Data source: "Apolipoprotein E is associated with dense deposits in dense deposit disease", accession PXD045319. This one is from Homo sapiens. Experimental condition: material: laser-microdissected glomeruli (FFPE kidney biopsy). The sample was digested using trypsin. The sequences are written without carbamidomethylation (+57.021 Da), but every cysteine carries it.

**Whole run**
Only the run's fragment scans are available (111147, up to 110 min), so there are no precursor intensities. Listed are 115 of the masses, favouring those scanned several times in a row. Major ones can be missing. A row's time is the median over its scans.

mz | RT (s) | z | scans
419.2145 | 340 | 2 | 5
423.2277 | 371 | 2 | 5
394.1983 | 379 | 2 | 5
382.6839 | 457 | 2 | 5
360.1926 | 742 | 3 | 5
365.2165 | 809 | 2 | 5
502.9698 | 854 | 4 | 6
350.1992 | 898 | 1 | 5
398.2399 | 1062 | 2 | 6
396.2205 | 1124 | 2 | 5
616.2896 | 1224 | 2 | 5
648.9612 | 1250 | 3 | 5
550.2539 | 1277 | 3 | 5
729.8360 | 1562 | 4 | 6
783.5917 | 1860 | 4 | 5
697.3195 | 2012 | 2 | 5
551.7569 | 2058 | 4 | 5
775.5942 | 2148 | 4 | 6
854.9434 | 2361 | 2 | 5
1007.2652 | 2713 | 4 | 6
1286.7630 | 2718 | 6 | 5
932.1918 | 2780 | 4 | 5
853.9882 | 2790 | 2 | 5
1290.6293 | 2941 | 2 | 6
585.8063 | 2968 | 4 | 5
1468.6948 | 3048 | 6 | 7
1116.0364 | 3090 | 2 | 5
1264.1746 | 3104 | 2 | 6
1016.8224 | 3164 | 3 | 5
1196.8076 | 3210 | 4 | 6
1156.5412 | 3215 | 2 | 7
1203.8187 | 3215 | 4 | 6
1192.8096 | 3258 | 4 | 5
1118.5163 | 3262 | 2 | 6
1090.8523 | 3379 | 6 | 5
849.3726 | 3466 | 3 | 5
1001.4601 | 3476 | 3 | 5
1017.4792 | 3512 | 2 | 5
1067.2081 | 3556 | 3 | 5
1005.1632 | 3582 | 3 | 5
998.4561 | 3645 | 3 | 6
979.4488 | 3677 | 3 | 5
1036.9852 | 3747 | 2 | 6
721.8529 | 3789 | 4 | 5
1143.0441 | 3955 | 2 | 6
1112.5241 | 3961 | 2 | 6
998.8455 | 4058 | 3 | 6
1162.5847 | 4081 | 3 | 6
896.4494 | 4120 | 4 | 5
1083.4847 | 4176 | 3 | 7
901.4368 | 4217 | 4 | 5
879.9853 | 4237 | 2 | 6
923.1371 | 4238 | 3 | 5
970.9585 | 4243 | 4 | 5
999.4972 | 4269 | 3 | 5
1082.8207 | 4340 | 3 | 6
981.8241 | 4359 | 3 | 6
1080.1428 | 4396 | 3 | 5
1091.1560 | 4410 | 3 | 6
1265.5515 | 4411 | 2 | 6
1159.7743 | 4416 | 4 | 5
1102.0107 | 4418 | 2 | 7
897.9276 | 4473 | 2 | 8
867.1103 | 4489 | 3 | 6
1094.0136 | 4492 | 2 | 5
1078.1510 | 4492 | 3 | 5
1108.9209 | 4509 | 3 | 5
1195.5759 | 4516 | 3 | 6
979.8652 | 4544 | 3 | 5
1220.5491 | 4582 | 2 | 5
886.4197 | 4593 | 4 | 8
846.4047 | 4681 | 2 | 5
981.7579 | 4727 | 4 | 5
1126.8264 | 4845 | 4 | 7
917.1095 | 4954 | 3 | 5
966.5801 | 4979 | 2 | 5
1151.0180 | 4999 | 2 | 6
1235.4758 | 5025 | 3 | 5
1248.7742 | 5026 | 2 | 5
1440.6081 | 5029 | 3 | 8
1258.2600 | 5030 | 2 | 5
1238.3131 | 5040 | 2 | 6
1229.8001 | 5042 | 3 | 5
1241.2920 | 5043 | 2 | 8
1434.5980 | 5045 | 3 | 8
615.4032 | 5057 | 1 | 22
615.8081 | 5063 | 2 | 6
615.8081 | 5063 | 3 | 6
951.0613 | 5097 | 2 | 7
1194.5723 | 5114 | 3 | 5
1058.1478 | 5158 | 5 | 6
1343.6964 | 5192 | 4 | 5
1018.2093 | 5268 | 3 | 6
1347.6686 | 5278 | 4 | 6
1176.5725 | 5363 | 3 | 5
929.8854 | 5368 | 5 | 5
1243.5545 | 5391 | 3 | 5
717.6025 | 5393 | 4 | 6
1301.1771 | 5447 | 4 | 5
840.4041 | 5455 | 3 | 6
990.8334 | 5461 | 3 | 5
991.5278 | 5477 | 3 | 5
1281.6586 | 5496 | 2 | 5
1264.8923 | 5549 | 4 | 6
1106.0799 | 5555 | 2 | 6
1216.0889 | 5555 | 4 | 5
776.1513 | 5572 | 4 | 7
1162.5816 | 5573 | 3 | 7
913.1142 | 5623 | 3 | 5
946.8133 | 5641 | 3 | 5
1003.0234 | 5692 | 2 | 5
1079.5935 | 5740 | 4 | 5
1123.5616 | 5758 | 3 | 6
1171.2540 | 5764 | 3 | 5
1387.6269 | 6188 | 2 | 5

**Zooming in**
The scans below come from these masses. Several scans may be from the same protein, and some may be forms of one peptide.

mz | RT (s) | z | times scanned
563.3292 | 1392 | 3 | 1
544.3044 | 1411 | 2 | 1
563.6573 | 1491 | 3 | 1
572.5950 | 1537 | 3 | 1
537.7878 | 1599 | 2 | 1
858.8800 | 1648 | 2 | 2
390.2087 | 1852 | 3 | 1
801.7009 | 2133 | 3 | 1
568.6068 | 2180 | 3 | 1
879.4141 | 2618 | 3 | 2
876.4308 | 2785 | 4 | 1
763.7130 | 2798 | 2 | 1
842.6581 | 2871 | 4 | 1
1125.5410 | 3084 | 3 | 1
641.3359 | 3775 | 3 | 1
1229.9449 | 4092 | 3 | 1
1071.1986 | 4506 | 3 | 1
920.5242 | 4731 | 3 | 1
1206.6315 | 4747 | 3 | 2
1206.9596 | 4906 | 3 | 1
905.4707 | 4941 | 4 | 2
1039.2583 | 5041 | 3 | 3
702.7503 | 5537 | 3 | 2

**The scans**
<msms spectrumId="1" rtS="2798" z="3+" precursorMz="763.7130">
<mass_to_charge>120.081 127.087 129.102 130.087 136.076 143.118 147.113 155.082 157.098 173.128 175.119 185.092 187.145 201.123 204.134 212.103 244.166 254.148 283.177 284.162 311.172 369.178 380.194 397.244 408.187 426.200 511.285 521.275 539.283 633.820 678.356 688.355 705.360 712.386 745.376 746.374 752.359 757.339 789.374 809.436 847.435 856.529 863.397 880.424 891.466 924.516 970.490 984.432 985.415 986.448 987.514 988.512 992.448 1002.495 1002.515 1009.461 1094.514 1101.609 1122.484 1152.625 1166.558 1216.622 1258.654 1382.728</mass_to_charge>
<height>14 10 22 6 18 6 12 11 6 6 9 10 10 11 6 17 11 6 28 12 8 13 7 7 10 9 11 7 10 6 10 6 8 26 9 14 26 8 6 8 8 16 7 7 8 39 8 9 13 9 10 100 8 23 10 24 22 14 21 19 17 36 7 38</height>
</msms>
Fragment matches:
imm F: 120.081
y1-H2O: 129.102
y1-NH3: 130.087
y1: 147.113
a2: 157.098
b2: 185.092
b3: 284.162
b4: 397.244
b7: 712.386
y7: 752.359
y15^2: 789.374
b8: 809.436
y8-NH3: 863.397
y8: 880.424
y9-NH3: 992.448
y9: 1009.461
First choice: SPVISIDPPSSTVQ(deam)QGQDASFK, probability 85%; else SPVISIDPPSSTVQQ(deam)GQDASFK, probability 5%
The peaks do not settle the modification site.

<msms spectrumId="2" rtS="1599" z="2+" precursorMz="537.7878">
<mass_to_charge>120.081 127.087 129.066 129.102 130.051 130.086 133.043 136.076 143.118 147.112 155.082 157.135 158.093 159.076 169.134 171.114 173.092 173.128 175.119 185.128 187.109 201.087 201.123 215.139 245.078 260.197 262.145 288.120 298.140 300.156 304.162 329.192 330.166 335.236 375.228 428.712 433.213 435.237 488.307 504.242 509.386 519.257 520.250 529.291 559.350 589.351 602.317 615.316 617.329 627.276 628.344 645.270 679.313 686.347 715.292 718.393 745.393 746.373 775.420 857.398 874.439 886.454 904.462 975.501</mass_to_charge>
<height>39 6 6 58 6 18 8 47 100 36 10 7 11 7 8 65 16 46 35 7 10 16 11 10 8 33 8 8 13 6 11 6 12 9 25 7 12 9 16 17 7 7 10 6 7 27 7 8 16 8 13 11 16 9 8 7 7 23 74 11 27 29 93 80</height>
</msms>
Fragment matches:
y1-H2O: 129.102
y1-NH3: 130.086
a2: 143.118
y1: 147.112
b2: 171.114
int AE-CO: 173.092
int AE: 201.087
int TL: 215.139
y2: 260.197
int GQ(deam)T: 288.120
b3: 300.156
int TLD: 330.166
y3: 375.228
y4: 488.307
y5: 589.351
y6: 718.393
y7: 775.420
y8-H2O: 886.454
y8: 904.462
y9: 975.501
First choice: VAEGQ(deam)TLDLK, probability 99%

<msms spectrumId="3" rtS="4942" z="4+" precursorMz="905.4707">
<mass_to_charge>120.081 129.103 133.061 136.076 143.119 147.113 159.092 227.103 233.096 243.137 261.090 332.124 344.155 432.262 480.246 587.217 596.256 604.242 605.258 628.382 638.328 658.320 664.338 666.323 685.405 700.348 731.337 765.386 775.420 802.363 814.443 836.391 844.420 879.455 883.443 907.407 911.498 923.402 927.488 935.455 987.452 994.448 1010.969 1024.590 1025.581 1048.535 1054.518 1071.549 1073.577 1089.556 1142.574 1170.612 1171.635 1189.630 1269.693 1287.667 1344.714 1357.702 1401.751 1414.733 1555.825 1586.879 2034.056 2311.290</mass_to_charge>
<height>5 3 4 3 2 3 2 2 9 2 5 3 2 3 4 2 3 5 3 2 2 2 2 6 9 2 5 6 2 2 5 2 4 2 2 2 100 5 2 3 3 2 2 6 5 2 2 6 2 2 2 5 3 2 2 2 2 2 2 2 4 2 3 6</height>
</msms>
Fragment matches: no assignments
First choice: no confident match

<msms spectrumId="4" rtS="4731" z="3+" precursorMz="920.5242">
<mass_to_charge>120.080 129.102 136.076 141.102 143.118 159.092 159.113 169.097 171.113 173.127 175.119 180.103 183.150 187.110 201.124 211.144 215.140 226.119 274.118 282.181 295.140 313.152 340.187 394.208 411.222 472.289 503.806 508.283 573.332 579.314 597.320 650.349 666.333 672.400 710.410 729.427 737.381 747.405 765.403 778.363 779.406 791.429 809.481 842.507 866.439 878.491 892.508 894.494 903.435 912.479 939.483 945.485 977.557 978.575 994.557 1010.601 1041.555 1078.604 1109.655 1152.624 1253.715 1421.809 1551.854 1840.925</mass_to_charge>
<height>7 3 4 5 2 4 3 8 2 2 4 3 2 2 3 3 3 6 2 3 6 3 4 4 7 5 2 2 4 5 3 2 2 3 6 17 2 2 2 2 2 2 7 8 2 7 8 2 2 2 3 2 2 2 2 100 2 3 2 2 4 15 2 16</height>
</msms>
Fragment matches:
int LG-CO: 143.118
a2: 159.113
b2-H2O: 169.097
int LG: 171.113
int VT-CO: 173.127
y1: 175.119
int PL-CO: 183.150
b2: 187.110
int VT: 201.124
int PL: 211.144
int TI: 215.140
int PAG: 226.119
int PAL: 282.181
int PAGS: 313.152
int PLE: 340.187
int PLEA: 411.222
y4: 472.289
b5-H2O: 508.283
y5: 573.332
b6-H2O: 579.314
b6: 597.320
b7-H2O: 666.333
y6: 672.400
y7: 729.427
b8-H2O: 765.403
y8: 842.507
b9-H2O: 878.491
b10-H2O: 977.557
y10: 1010.601
b11-H2O: 1078.604
y11: 1109.655
y13: 1253.715
y15: 1421.809
First choice: SVPLEASVLVTIEPAGSVPALGVTPTVR, probability 90%

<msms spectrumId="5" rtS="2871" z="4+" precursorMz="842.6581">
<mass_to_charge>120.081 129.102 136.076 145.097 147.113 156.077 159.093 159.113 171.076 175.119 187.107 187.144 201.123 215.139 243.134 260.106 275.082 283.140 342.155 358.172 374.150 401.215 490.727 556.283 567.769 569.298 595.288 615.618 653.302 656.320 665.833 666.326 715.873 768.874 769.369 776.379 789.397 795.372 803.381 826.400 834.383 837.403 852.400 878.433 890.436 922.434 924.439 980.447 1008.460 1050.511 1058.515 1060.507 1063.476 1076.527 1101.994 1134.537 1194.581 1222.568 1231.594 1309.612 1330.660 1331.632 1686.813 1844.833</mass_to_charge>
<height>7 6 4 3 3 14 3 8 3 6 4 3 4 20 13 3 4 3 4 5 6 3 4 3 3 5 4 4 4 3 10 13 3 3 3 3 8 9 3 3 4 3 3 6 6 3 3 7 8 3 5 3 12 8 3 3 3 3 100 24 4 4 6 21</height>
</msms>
Fragment matches:
y1: 156.077
imm W: 159.093
int VT: 201.123
a2: 215.139
b2: 243.134
int CV: 260.106
int NC: 275.082
int PGQ: 283.140
y2: 342.155
int NCV: 374.150
y10^2: 567.769
y5-NH3: 653.302
y12^2: 665.833
b15^2: 776.379
y14^2: 795.372
b8: 837.403
y15^2: 852.400
y7: 878.433
b9-H2O: 890.436
y9-NH3: 1060.507
y10: 1134.537
b12: 1222.568
y11: 1231.594
y12: 1330.660
First choice: IEPSSSHVAEGQTLDLNCVVPGQAHAQVTWH, probability 90%

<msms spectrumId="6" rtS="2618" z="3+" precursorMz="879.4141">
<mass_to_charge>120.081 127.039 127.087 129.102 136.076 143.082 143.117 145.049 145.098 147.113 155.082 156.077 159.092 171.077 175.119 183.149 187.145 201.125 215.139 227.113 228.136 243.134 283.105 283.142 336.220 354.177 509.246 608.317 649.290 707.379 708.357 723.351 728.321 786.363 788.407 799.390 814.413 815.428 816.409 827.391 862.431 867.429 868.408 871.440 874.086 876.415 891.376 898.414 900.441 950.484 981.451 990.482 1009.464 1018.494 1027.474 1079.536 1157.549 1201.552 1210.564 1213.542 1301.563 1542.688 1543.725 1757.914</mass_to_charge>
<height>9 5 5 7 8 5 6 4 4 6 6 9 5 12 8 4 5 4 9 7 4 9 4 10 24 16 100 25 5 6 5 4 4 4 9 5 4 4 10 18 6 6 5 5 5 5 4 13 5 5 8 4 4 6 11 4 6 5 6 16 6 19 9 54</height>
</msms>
Fragment matches:
int PG-CO: 127.087
int PG: 155.082
y1: 156.077
a2: 215.139
y2: 227.113
int LN: 228.136
b2: 243.134
int PGQ: 283.142
int PGQA: 354.177
y5: 509.246
y6: 608.317
y7: 707.379
b7: 728.321
a8: 799.390
b8: 827.391
y8: 867.429
b17-H2O^2: 876.415
b9: 898.414
y9: 981.451
b10-H2O: 1009.464
b10: 1027.474
b12: 1213.542
b15: 1542.688
First choice: IESSSSHVAEGETLDLNCVVPGQAH, probability 99%

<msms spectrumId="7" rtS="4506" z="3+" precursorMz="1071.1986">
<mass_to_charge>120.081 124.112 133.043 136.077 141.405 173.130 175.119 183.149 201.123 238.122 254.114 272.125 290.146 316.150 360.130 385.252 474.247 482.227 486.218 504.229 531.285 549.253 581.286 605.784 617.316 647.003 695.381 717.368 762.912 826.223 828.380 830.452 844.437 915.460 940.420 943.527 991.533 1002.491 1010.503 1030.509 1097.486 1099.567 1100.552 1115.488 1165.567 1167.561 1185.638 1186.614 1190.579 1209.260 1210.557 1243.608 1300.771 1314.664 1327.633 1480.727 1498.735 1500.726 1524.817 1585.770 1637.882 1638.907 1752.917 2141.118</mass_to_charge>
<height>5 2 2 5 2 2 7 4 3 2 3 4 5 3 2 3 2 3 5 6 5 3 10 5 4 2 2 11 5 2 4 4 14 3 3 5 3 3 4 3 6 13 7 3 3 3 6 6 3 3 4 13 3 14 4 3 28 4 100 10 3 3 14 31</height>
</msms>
Fragment matches:
y1: 175.119
int SPS-H2O: 254.114
int SPS: 272.125
y3: 385.252
b8: 828.380
y8: 844.437
y9: 915.460
y10: 1002.491
b11-H2O: 1097.486
y11: 1099.567
b11: 1115.488
b12-H2O: 1210.557
y13: 1243.608
y14: 1314.664
b13: 1327.633
y16-H2O: 1480.727
y16: 1498.735
y17: 1585.770
First choice: AN(deam)NN(deam)IDALEASIVISVSPSAGSPSAPGSSMPIR, probability 30%; else AN(deam)N(deam)NIDALEASIVISVSPSAGSPSAPGSSMPIR, probability 30%; else ANN(deam)N(deam)IDALEASIVISVSPSAGSPSAPGSSMPIR, probability 25%
The peaks do not settle the modification site.

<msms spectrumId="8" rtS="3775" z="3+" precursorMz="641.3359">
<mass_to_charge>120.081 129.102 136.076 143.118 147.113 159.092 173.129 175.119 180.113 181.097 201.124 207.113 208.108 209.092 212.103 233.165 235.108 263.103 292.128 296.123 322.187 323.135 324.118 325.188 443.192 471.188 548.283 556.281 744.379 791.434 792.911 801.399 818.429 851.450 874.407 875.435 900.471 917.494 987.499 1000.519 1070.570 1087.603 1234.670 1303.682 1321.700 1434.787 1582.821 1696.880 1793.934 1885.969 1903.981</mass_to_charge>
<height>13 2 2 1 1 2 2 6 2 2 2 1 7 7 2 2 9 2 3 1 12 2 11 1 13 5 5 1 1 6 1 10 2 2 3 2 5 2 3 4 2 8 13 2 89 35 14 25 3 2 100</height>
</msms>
Fragment matches:
imm F: 120.081
int IS-CO: 173.129
y1: 175.119
int IS: 201.124
int SF-CO: 207.113
b2-H2O: 208.108
b2-NH3: 209.092
int SF: 235.108
int DF: 263.103
int SFG: 292.128
y2: 322.187
b3-H2O: 323.135
b3-NH3: 324.118
b4-NH3: 471.188
y4: 548.283
y6-NH3: 744.379
y14^2: 791.434
y7-NH3: 801.399
y7: 818.429
b8-H2O: 874.407
y8-NH3: 900.471
y8: 917.494
b9-H2O: 987.499
y10-NH3: 1070.570
y10: 1087.603
y11: 1234.670
y12-H2O: 1303.682
y12: 1321.700
y13: 1434.787
y15: 1696.880
y16: 1793.934
First choice: QPDFISFGLVGGRPEFR, probability 99%

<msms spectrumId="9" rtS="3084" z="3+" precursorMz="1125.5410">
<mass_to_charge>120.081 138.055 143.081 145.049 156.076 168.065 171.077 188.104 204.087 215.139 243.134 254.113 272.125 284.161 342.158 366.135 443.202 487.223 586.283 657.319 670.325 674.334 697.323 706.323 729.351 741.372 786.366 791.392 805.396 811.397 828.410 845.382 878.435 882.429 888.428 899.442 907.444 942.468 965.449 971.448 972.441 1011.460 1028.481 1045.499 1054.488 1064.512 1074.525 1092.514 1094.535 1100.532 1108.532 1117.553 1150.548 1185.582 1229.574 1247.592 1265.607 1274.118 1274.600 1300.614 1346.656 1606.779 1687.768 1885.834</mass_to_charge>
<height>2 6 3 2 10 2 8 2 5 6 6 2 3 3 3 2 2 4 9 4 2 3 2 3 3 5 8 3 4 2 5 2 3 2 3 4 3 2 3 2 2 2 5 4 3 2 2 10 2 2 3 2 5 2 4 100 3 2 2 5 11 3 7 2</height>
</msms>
Fragment matches:
y1: 156.076
a2: 215.139
b2: 243.134
int PSS-H2O: 254.113
int PSS: 272.125
y2: 342.158
y3: 443.202
int PSSSQV: 586.283
y5: 670.325
b7: 729.351
y6: 741.372
b8-NH3: 811.397
b8: 828.410
y7: 878.435
b9-NH3: 882.429
b9: 899.442
y8: 965.449
b10-NH3: 1011.460
b10: 1028.481
y10: 1150.548
y11-H2O: 1229.574
y11: 1247.592
y23-NH3^2: 1265.607
y23^2: 1274.118
y12: 1346.656
First choice: IEPSSSQVAEGQTLDLNCVVPGQSHAQVTWH, probability 99%

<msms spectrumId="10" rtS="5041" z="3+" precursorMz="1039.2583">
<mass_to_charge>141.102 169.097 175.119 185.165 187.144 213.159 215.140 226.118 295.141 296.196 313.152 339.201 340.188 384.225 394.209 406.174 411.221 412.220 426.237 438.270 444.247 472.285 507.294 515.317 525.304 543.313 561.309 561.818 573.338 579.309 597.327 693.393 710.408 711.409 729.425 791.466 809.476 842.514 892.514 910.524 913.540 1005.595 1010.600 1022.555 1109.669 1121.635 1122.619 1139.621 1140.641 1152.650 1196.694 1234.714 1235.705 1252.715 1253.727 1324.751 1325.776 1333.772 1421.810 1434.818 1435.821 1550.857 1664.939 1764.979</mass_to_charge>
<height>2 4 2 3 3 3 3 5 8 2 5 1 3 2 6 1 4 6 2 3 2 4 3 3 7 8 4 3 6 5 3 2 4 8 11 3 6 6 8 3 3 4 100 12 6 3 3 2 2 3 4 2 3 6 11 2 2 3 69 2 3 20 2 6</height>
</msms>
Against scan 4, the neutral mass is about 356.20 Da heavier. Shared peaks include that scan's y4, y5, y7, y8, y10, y11, y13 and y15. Moved by the same mass: scan 4's b2 to 543.313 (b6 here).
Fragment matches:
int PA-CO: 141.102
int PA: 169.097
y1: 175.119
a2: 185.165
int TI-CO: 187.144
b2: 213.159
int TI: 215.140
int PAG: 226.118
int PAGS: 313.152
b4-H2O: 339.201
int PLE: 340.188
int PLEA: 411.221
int PAGSV: 412.220
b5-H2O: 426.237
int PALGV: 438.270
b5: 444.247
y4: 472.285
a6: 515.317
b6-H2O: 525.304
b6: 543.313
y5: 573.338
int PLEASV: 597.327
y15^2: 711.409
y7: 729.425
y8: 842.514
y9: 913.540
y10: 1010.600
b11-H2O: 1022.555
y11: 1109.669
b12-H2O: 1121.635
b12: 1139.621
y12: 1196.694
b13-H2O: 1234.714
y13-H2O: 1235.705
b13: 1252.715
y13: 1253.727
y14: 1324.751
b14-H2O: 1333.772
y15: 1421.810
b15-H2O: 1434.818
b15-H2O iso1: 1435.821
y16: 1550.857
y18: 1764.979
First choice: VLGSSVPLEASVLVTIEPAGSVPALGVTPTVR, probability 99%

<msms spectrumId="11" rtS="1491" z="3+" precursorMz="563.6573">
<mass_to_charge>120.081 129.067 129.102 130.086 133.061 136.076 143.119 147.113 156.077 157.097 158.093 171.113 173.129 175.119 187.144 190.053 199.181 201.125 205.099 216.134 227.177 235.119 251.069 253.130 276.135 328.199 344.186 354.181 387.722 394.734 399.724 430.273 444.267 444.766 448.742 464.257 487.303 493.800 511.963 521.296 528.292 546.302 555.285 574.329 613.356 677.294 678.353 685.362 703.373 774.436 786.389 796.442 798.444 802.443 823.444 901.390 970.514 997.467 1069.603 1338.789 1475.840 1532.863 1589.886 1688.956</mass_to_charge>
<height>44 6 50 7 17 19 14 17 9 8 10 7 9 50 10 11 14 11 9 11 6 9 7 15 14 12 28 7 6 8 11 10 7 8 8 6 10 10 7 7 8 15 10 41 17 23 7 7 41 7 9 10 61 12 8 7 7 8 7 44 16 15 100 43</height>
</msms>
Fragment matches:
a2: 129.102
int GI-CO: 143.119
b2: 157.097
y1-NH3: 158.093
int GI: 171.113
y1: 175.119
b8^2: 387.722
y4: 430.273
b9^2: 444.267
b9^2 iso1: 444.766
b5: 464.257
y5: 487.303
b10^2: 493.800
y6: 574.329
y12^2: 613.356
y7-H2O: 685.362
y7: 703.373
b8: 774.436
y8: 802.443
y11: 1069.603
y13: 1338.789
y14: 1475.840
y15: 1532.863
y16: 1589.886
prec: 1688.956
First choice: VGGHLRPGIVQ(deam)SGGVVR, probability 99%

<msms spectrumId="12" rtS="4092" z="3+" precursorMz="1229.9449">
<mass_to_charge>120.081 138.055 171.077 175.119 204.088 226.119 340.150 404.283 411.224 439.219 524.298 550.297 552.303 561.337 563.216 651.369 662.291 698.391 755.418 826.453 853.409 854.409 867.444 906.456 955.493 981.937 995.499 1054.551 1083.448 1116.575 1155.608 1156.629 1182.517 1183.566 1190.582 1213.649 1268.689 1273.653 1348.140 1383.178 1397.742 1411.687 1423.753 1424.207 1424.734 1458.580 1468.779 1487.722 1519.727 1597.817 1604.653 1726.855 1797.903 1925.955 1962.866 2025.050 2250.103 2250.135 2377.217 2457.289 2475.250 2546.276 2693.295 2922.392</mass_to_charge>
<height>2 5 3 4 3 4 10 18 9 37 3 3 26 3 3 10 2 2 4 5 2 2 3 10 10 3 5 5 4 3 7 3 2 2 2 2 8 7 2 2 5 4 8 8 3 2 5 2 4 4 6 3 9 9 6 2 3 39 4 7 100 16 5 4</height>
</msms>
Fragment matches:
y1: 175.119
int PQ: 226.119
b3: 340.150
a4: 411.224
b4: 439.219
int PGAPQV: 550.297
b5: 552.303
y5: 561.337
b6: 651.369
y6: 698.391
y7: 755.418
y8: 826.453
b8: 867.444
b9-H2O: 906.456
y9: 955.493
b10: 995.499
y10: 1054.551
y21-H2O^2: 1116.575
y11: 1155.608
y12: 1268.689
y25^2: 1273.653
y13: 1397.742
y14: 1468.779
y15: 1597.817
y16: 1726.855
y17: 1797.903
y18: 1925.955
y19: 2025.050
y21: 2250.135
y24: 2475.250
y25: 2546.276
y26: 2693.295
y29: 2922.392
First choice: (pyro)-QVEVIVDTGAM(ox)APGAPQVQAEEAELTVEAGHTATLR, probability 99%

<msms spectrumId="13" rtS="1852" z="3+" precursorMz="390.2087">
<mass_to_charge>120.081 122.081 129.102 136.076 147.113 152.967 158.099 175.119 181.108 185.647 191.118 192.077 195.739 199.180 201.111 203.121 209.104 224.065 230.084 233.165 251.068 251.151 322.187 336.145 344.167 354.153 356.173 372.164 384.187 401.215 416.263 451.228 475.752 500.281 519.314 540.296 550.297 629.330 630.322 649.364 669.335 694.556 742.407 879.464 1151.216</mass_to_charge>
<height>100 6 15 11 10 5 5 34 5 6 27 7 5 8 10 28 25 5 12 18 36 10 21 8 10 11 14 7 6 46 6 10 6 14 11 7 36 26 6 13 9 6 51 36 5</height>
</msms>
Fragment matches:
imm F: 120.081
y1: 175.119
int AH-CO: 181.108
a2: 191.118
y3^2: 201.111
int AH: 209.104
int HL: 251.151
int AHL: 322.187
int FAH: 356.173
y3-NH3: 384.187
y3: 401.215
int AHLQ(deam): 451.228
y8^2: 475.752
y4: 500.281
b5: 540.296
y5: 629.330
b6: 669.335
y6: 742.407
y7: 879.464
First choice: AFAHLQ(deam)VPER, probability 99%

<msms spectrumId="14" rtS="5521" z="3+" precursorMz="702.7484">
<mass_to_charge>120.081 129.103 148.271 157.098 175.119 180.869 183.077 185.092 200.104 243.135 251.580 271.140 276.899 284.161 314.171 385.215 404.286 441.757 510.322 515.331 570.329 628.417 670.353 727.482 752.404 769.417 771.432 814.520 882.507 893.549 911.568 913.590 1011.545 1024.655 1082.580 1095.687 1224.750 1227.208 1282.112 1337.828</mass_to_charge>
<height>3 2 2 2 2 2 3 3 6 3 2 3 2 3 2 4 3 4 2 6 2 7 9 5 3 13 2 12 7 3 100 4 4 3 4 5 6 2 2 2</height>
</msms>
Fragment matches:
int PS-CO: 157.098
y1: 175.119
b2-NH3: 183.077
int PS: 185.092
b2: 200.104
int IQ(deam): 243.135
b3: 271.140
int PSV: 284.161
int IQ(deam)A: 314.171
y3-NH3: 385.215
y4: 515.331
y5: 628.417
b7: 670.353
y6: 727.482
b8-NH3: 752.404
b8: 769.417
y7: 814.520
b9: 882.507
y8-H2O: 893.549
y8: 911.568
b10: 1011.545
y9: 1024.655
b11: 1082.580
y10: 1095.687
y11: 1224.750
y12: 1337.828
First choice: AQASAQLVIQ(deam)ALPSVLINIR, probability 99%

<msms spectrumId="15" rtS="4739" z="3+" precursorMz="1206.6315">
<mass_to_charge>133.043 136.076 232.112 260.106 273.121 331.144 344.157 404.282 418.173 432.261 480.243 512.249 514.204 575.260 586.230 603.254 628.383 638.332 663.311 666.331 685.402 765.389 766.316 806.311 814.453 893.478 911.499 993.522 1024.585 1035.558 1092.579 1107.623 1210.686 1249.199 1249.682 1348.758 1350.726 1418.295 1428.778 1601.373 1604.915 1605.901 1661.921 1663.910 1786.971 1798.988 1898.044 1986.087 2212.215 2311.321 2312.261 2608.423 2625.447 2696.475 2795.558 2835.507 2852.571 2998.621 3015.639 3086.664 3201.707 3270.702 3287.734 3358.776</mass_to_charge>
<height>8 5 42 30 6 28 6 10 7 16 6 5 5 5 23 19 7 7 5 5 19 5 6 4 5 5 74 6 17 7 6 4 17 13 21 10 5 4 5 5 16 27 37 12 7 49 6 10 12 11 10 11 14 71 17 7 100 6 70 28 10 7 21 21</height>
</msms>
Fragment matches:
a1: 133.043
imm Y: 136.076
a2: 232.112
b2: 260.106
int ASN: 273.121
b3: 331.144
int ASNA: 344.157
b4: 418.173
y3: 432.261
int PEGPV: 480.243
b5-H2O: 514.204
a6: 575.260
b6-NH3: 586.230
b6: 603.254
y5: 628.383
y6: 685.402
b7: 766.316
b8-NH3: 806.311
y7: 814.453
y8-H2O: 893.478
y8: 911.499
y9: 1024.585
y11: 1210.686
y24^2: 1249.199
y26^2: 1348.758
y28-NH3^2: 1418.295
y15: 1604.915
y16: 1661.921
y17: 1798.988
y18: 1898.044
y21: 2212.215
y25-NH3: 2608.423
y25: 2625.447
y26: 2696.475
y27: 2795.558
y28-NH3: 2835.507
y28: 2852.571
y29-NH3: 2998.621
y29: 3015.639
y30: 3086.664
y32-NH3: 3270.702
y32: 3287.734
y33: 3358.776
First choice: CVASNAYGVAQSVVNLSVHGPPTVSVLPEGPVWVK, probability 99%

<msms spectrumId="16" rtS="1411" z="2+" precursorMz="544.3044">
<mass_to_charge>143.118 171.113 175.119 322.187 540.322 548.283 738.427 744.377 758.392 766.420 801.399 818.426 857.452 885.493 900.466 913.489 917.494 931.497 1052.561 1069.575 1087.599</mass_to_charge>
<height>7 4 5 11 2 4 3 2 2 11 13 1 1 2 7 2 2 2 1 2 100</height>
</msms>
Compared with scan 8, this peptide measures about 834.39 Da lighter. Shared peaks include scan 8's y1, y2, y4, y7 and y8.
Fragment matches:
a2: 143.118
b2: 171.113
y1: 175.119
y2: 322.187
b6: 540.322
y4: 548.283
a8: 738.427
y6-NH3: 744.377
b8: 766.420
y7-NH3: 801.399
y7: 818.426
a9: 885.493
y8-NH3: 900.466
b9: 913.489
y8: 917.494
prec: 1087.599
First choice: GLVGGRPEFR, probability 99%

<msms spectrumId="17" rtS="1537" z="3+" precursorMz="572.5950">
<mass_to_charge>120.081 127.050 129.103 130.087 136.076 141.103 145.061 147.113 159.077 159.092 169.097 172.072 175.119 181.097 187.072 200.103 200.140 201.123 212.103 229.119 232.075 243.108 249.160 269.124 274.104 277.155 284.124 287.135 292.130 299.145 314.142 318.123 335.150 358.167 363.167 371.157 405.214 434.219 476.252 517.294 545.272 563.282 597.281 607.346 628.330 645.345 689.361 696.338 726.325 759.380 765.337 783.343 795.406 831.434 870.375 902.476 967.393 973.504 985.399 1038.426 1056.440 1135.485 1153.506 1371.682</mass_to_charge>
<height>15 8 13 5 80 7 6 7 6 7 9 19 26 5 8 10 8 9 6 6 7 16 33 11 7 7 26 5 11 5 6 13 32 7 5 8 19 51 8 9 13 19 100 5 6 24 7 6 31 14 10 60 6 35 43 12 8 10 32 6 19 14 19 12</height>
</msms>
Fragment matches:
int SG-H2O: 127.050
imm Y: 136.076
int PA-CO: 141.103
int SG: 145.061
int AS: 159.077
int PA: 169.097
y1: 175.119
int AD: 187.072
int QA: 200.103
a2: 249.160
int QAS-H2O: 269.124
int ADS: 274.104
b2: 277.155
int PAD: 284.124
int QAS: 287.135
int YQ: 292.130
y4^2: 299.145
y2-NH3: 318.123
y2: 335.150
int YQA: 363.167
int SPAD: 371.157
b3: 405.214
y3: 434.219
b4: 476.252
b5-H2O: 545.272
b5: 563.282
y4: 597.281
y5: 726.325
y6-H2O: 765.337
y6: 783.343
y7: 870.375
y8-H2O: 967.393
y8: 985.399
y9-H2O: 1038.426
y9: 1056.440
y10-H2O: 1135.485
y10: 1153.506
First choice: LYQASPADSGEYVCR, probability 99%

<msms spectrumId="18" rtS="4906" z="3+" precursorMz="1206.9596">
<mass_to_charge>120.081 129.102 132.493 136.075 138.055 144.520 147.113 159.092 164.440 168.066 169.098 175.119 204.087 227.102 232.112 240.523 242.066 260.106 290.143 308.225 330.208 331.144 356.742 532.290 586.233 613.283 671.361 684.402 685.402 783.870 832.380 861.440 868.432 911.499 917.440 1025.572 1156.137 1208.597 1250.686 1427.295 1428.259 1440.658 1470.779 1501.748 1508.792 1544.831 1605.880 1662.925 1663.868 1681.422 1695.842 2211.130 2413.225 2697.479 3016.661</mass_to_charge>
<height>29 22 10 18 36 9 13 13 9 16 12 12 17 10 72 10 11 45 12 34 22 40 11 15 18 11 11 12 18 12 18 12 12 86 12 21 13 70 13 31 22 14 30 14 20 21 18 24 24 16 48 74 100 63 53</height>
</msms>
Fragment matches: no assignments
First choice: unassigned

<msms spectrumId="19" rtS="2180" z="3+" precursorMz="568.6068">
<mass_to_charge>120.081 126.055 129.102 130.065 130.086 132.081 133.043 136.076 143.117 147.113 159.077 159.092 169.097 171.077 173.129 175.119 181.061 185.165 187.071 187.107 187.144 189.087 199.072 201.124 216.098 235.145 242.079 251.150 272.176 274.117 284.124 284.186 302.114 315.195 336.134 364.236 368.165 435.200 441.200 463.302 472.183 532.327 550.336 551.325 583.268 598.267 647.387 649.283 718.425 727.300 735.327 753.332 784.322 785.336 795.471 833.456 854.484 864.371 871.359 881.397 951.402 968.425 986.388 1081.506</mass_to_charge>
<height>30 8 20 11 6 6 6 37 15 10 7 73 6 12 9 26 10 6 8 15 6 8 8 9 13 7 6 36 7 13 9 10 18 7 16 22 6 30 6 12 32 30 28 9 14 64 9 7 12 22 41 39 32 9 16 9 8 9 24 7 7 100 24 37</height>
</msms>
Fragment matches: no assignments
First choice: no reliable match

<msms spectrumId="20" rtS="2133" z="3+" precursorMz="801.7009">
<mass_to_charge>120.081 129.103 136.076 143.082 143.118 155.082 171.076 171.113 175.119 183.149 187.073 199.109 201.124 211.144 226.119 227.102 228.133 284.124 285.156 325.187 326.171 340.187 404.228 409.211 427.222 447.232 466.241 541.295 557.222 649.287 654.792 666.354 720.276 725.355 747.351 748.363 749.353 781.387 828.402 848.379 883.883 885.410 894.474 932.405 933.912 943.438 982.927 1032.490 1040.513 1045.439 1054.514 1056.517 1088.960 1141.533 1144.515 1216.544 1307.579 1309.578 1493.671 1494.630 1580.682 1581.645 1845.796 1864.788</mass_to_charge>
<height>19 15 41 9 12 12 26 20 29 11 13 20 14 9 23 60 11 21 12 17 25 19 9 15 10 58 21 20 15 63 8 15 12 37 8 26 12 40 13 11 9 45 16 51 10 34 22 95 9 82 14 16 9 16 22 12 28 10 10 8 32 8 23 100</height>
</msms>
Fragment matches:
imm Y: 136.076
y1: 175.119
a2: 183.149
b2: 211.144
int PAD: 284.124
int PQ(deam)V: 326.171
b3: 340.187
int PQ(deam)VT: 427.222
y5: 447.232
int PADSGE: 557.222
y7: 649.287
y8: 748.363
y17^2: 883.883
y9: 885.410
y18^2: 932.405
y19^2: 982.927
y10: 1045.439
y11: 1144.515
y12: 1307.579
y15: 1580.682
y18-H2O: 1845.796
First choice: IPQ(deam)VTPADSGEYVCHVSN(deam)GAGSR, probability 99%

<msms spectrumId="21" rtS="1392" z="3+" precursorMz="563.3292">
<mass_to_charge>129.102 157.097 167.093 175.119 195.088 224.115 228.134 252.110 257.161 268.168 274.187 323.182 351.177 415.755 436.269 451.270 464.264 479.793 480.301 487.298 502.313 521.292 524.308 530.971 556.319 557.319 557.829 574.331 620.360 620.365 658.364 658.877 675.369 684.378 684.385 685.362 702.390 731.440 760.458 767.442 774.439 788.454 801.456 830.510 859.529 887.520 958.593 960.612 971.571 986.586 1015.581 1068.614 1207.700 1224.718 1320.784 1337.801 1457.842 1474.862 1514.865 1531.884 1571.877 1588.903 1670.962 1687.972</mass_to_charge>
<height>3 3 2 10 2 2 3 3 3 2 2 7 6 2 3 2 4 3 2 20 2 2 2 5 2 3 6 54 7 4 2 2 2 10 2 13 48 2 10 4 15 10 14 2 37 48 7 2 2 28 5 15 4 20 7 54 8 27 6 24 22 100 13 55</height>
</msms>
Compared with scan 11, the neutral mass is about 0.98 Da lighter. The peaks in common include that scan's b2, b5, b8, y1, y5 and y6. Moved by the same mass: that scan's y7 to 702.390, y8 to 801.456, y11 to 1068.614, y13 to 1337.801, y14 to 1474.862.
Fragment matches:
a2: 129.102
b2: 157.097
int GH-CO: 167.093
y1: 175.119
int GH: 195.088
int VQ: 228.134
int GGH: 252.110
y2-NH3: 257.161
int PGI: 268.168
y2: 274.187
a4: 323.182
b4: 351.177
a5: 436.269
b5: 464.264
y5: 487.298
y6-H2O: 556.319
prec-H2O^3: 557.319
b11^2: 557.829
y6: 574.331
b6: 620.360
b14^2: 658.364
y7-H2O: 684.378
y7-NH3: 685.362
y7: 702.390
b8: 774.439
y8: 801.456
a9: 859.529
b9: 887.520
a10: 958.593
y10: 971.571
b10: 986.586
y11: 1068.614
y12-NH3: 1207.700
y12: 1224.718
y13-NH3: 1320.784
y13: 1337.801
y14-NH3: 1457.842
y14: 1474.862
y15-NH3: 1514.865
y15: 1531.884
y16-NH3: 1571.877
y16: 1588.903
prec: 1687.972
First choice: VGGHLRPGIVQSGGVVR, probability 99%

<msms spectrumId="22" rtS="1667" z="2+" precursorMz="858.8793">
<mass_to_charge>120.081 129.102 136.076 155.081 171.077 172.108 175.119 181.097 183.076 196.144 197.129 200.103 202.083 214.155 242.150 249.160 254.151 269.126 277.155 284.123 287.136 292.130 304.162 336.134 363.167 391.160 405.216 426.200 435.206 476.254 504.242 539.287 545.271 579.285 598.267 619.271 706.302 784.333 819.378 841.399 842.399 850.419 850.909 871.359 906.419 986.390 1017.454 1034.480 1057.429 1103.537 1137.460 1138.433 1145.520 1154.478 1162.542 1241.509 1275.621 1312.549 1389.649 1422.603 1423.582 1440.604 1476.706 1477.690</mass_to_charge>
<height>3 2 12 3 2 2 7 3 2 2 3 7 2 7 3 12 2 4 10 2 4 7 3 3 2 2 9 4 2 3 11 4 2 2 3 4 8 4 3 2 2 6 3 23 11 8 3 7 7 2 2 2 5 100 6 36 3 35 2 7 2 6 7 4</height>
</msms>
Fragment matches: no assignments
First choice: not identified

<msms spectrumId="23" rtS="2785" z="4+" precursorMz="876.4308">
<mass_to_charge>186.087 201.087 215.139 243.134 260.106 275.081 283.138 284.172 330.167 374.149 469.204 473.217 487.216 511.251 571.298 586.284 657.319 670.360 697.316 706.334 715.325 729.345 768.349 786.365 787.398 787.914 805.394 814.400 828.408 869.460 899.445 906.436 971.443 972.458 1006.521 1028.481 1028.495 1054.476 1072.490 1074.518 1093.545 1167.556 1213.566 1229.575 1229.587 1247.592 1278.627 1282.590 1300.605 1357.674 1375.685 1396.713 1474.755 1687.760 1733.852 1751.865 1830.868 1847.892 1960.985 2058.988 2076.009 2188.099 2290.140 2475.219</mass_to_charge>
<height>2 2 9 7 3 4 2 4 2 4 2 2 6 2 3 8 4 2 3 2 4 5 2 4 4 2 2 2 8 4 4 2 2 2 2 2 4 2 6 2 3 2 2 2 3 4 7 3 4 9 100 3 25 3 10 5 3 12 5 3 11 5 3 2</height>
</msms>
Compared with scan 9, this peptide measures about 128.09 Da heavier. Recurring here: that scan's b2, b7, b8, b9 and b10. Shifted by that mass: that scan's y1 to 284.172 (y2 here), y3 to 571.298 (y4 here), y6 to 869.460 (y7 here), y7 to 1006.521 (y8 here), y8 to 1093.545 (y9 here).
Fragment matches:
int GQ: 186.087
int AE: 201.087
a2: 215.139
b2: 243.134
int CV: 260.106
int NC: 275.081
int PGQ: 283.138
y2: 284.172
int TLD: 330.167
int NCV: 374.149
int NCVV: 473.217
int PSSSQ: 487.216
y4: 571.298
int PSSSQV: 586.284
y5: 670.360
b7: 729.345
b8: 828.408
y7: 869.460
b9: 899.445
y8: 1006.521
b10: 1028.495
y9: 1093.545
b12: 1213.566
y11: 1278.627
y12-H2O: 1357.674
y12: 1375.685
y13: 1474.755
y15: 1733.852
y16-NH3: 1830.868
y16: 1847.892
y17: 1960.985
y18-NH3: 2058.988
y18: 2076.009
y20: 2290.140
y22: 2475.219
First choice: IEPSSSQVAEGQTLDLNCVVPGQSHAQVTWHK, probability 99%

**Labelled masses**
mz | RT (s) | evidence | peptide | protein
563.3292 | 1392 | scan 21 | VGGHLRPGIVQSGGVVR | HSPG2
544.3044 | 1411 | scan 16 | GLVGGRPEFR | HSPG2
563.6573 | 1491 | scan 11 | VGGHLRPGIVQ(deam)SGGVVR | HSPG2
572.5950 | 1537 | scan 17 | LYQASPADSGEYVCR | HSPG2
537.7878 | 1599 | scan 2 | VAEGQ(deam)TLDLK | HSPG2
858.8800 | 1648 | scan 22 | not assigned | -
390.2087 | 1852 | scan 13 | AFAHLQ(deam)VPER | HSPG2
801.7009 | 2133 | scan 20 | IPQ(deam)VTPADSGEYVCHVSN(deam)GAGSR | HSPG2
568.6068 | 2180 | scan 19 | not assigned | -
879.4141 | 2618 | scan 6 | IESSSSHVAEGETLDLNCVVPGQAH | HSPG2
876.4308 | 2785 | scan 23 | IEPSSSQVAEGQTLDLNCVVPGQSHAQVTWHK | HSPG2
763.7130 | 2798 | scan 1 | SPVISIDPPSSTVQ(deam)QGQDASFK (site uncertain) | HSPG2
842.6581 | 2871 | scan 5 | IEPSSSHVAEGQTLDLNCVVPGQAHAQVTWH | HSPG2
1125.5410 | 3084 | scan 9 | IEPSSSQVAEGQTLDLNCVVPGQSHAQVTWH | HSPG2
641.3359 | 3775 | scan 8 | QPDFISFGLVGGRPEFR | HSPG2
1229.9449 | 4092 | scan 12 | (pyro)-QVEVIVDTGAM(ox)APGAPQVQAEEAELTVEAGHTATLR | HSPG2
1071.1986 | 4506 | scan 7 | AN(deam)NN(deam)IDALEASIVISVSPSAGSPSAPGSSMPIR (site uncertain) | HSPG2
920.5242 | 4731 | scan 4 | SVPLEASVLVTIEPAGSVPALGVTPTVR | HSPG2
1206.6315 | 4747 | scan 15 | CVASNAYGVAQSVVNLSVHGPPTVSVLPEGPVWVK | HSPG2
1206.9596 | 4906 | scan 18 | not assigned | -
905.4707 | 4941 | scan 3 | not assigned | -
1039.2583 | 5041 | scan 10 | VLGSSVPLEASVLVTIEPAGSVPALGVTPTVR | HSPG2
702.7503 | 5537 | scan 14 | AQASAQLVIQ(deam)ALPSVLINIR | HSPG2

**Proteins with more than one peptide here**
- Scans 1, 2, 4, 5, 6, 7, 8, 9, 10, 11, 12, 13, 14, 15, 16, 17, 20, 21 and 23: 18 peptides of Basement membrane-specific heparan sulfate proteoglycan core protein (HSPG2, P98160). These scans cover residues 2156-2186, 2345-2376, 2394-2440, 2587-2609, 2698-2755, 2838-2847, 3021-3042, 3091-3125, 3197-3232, 3475-3494, 3525-3541, 3652-3661 and 3720-3736 of its 4391 residues.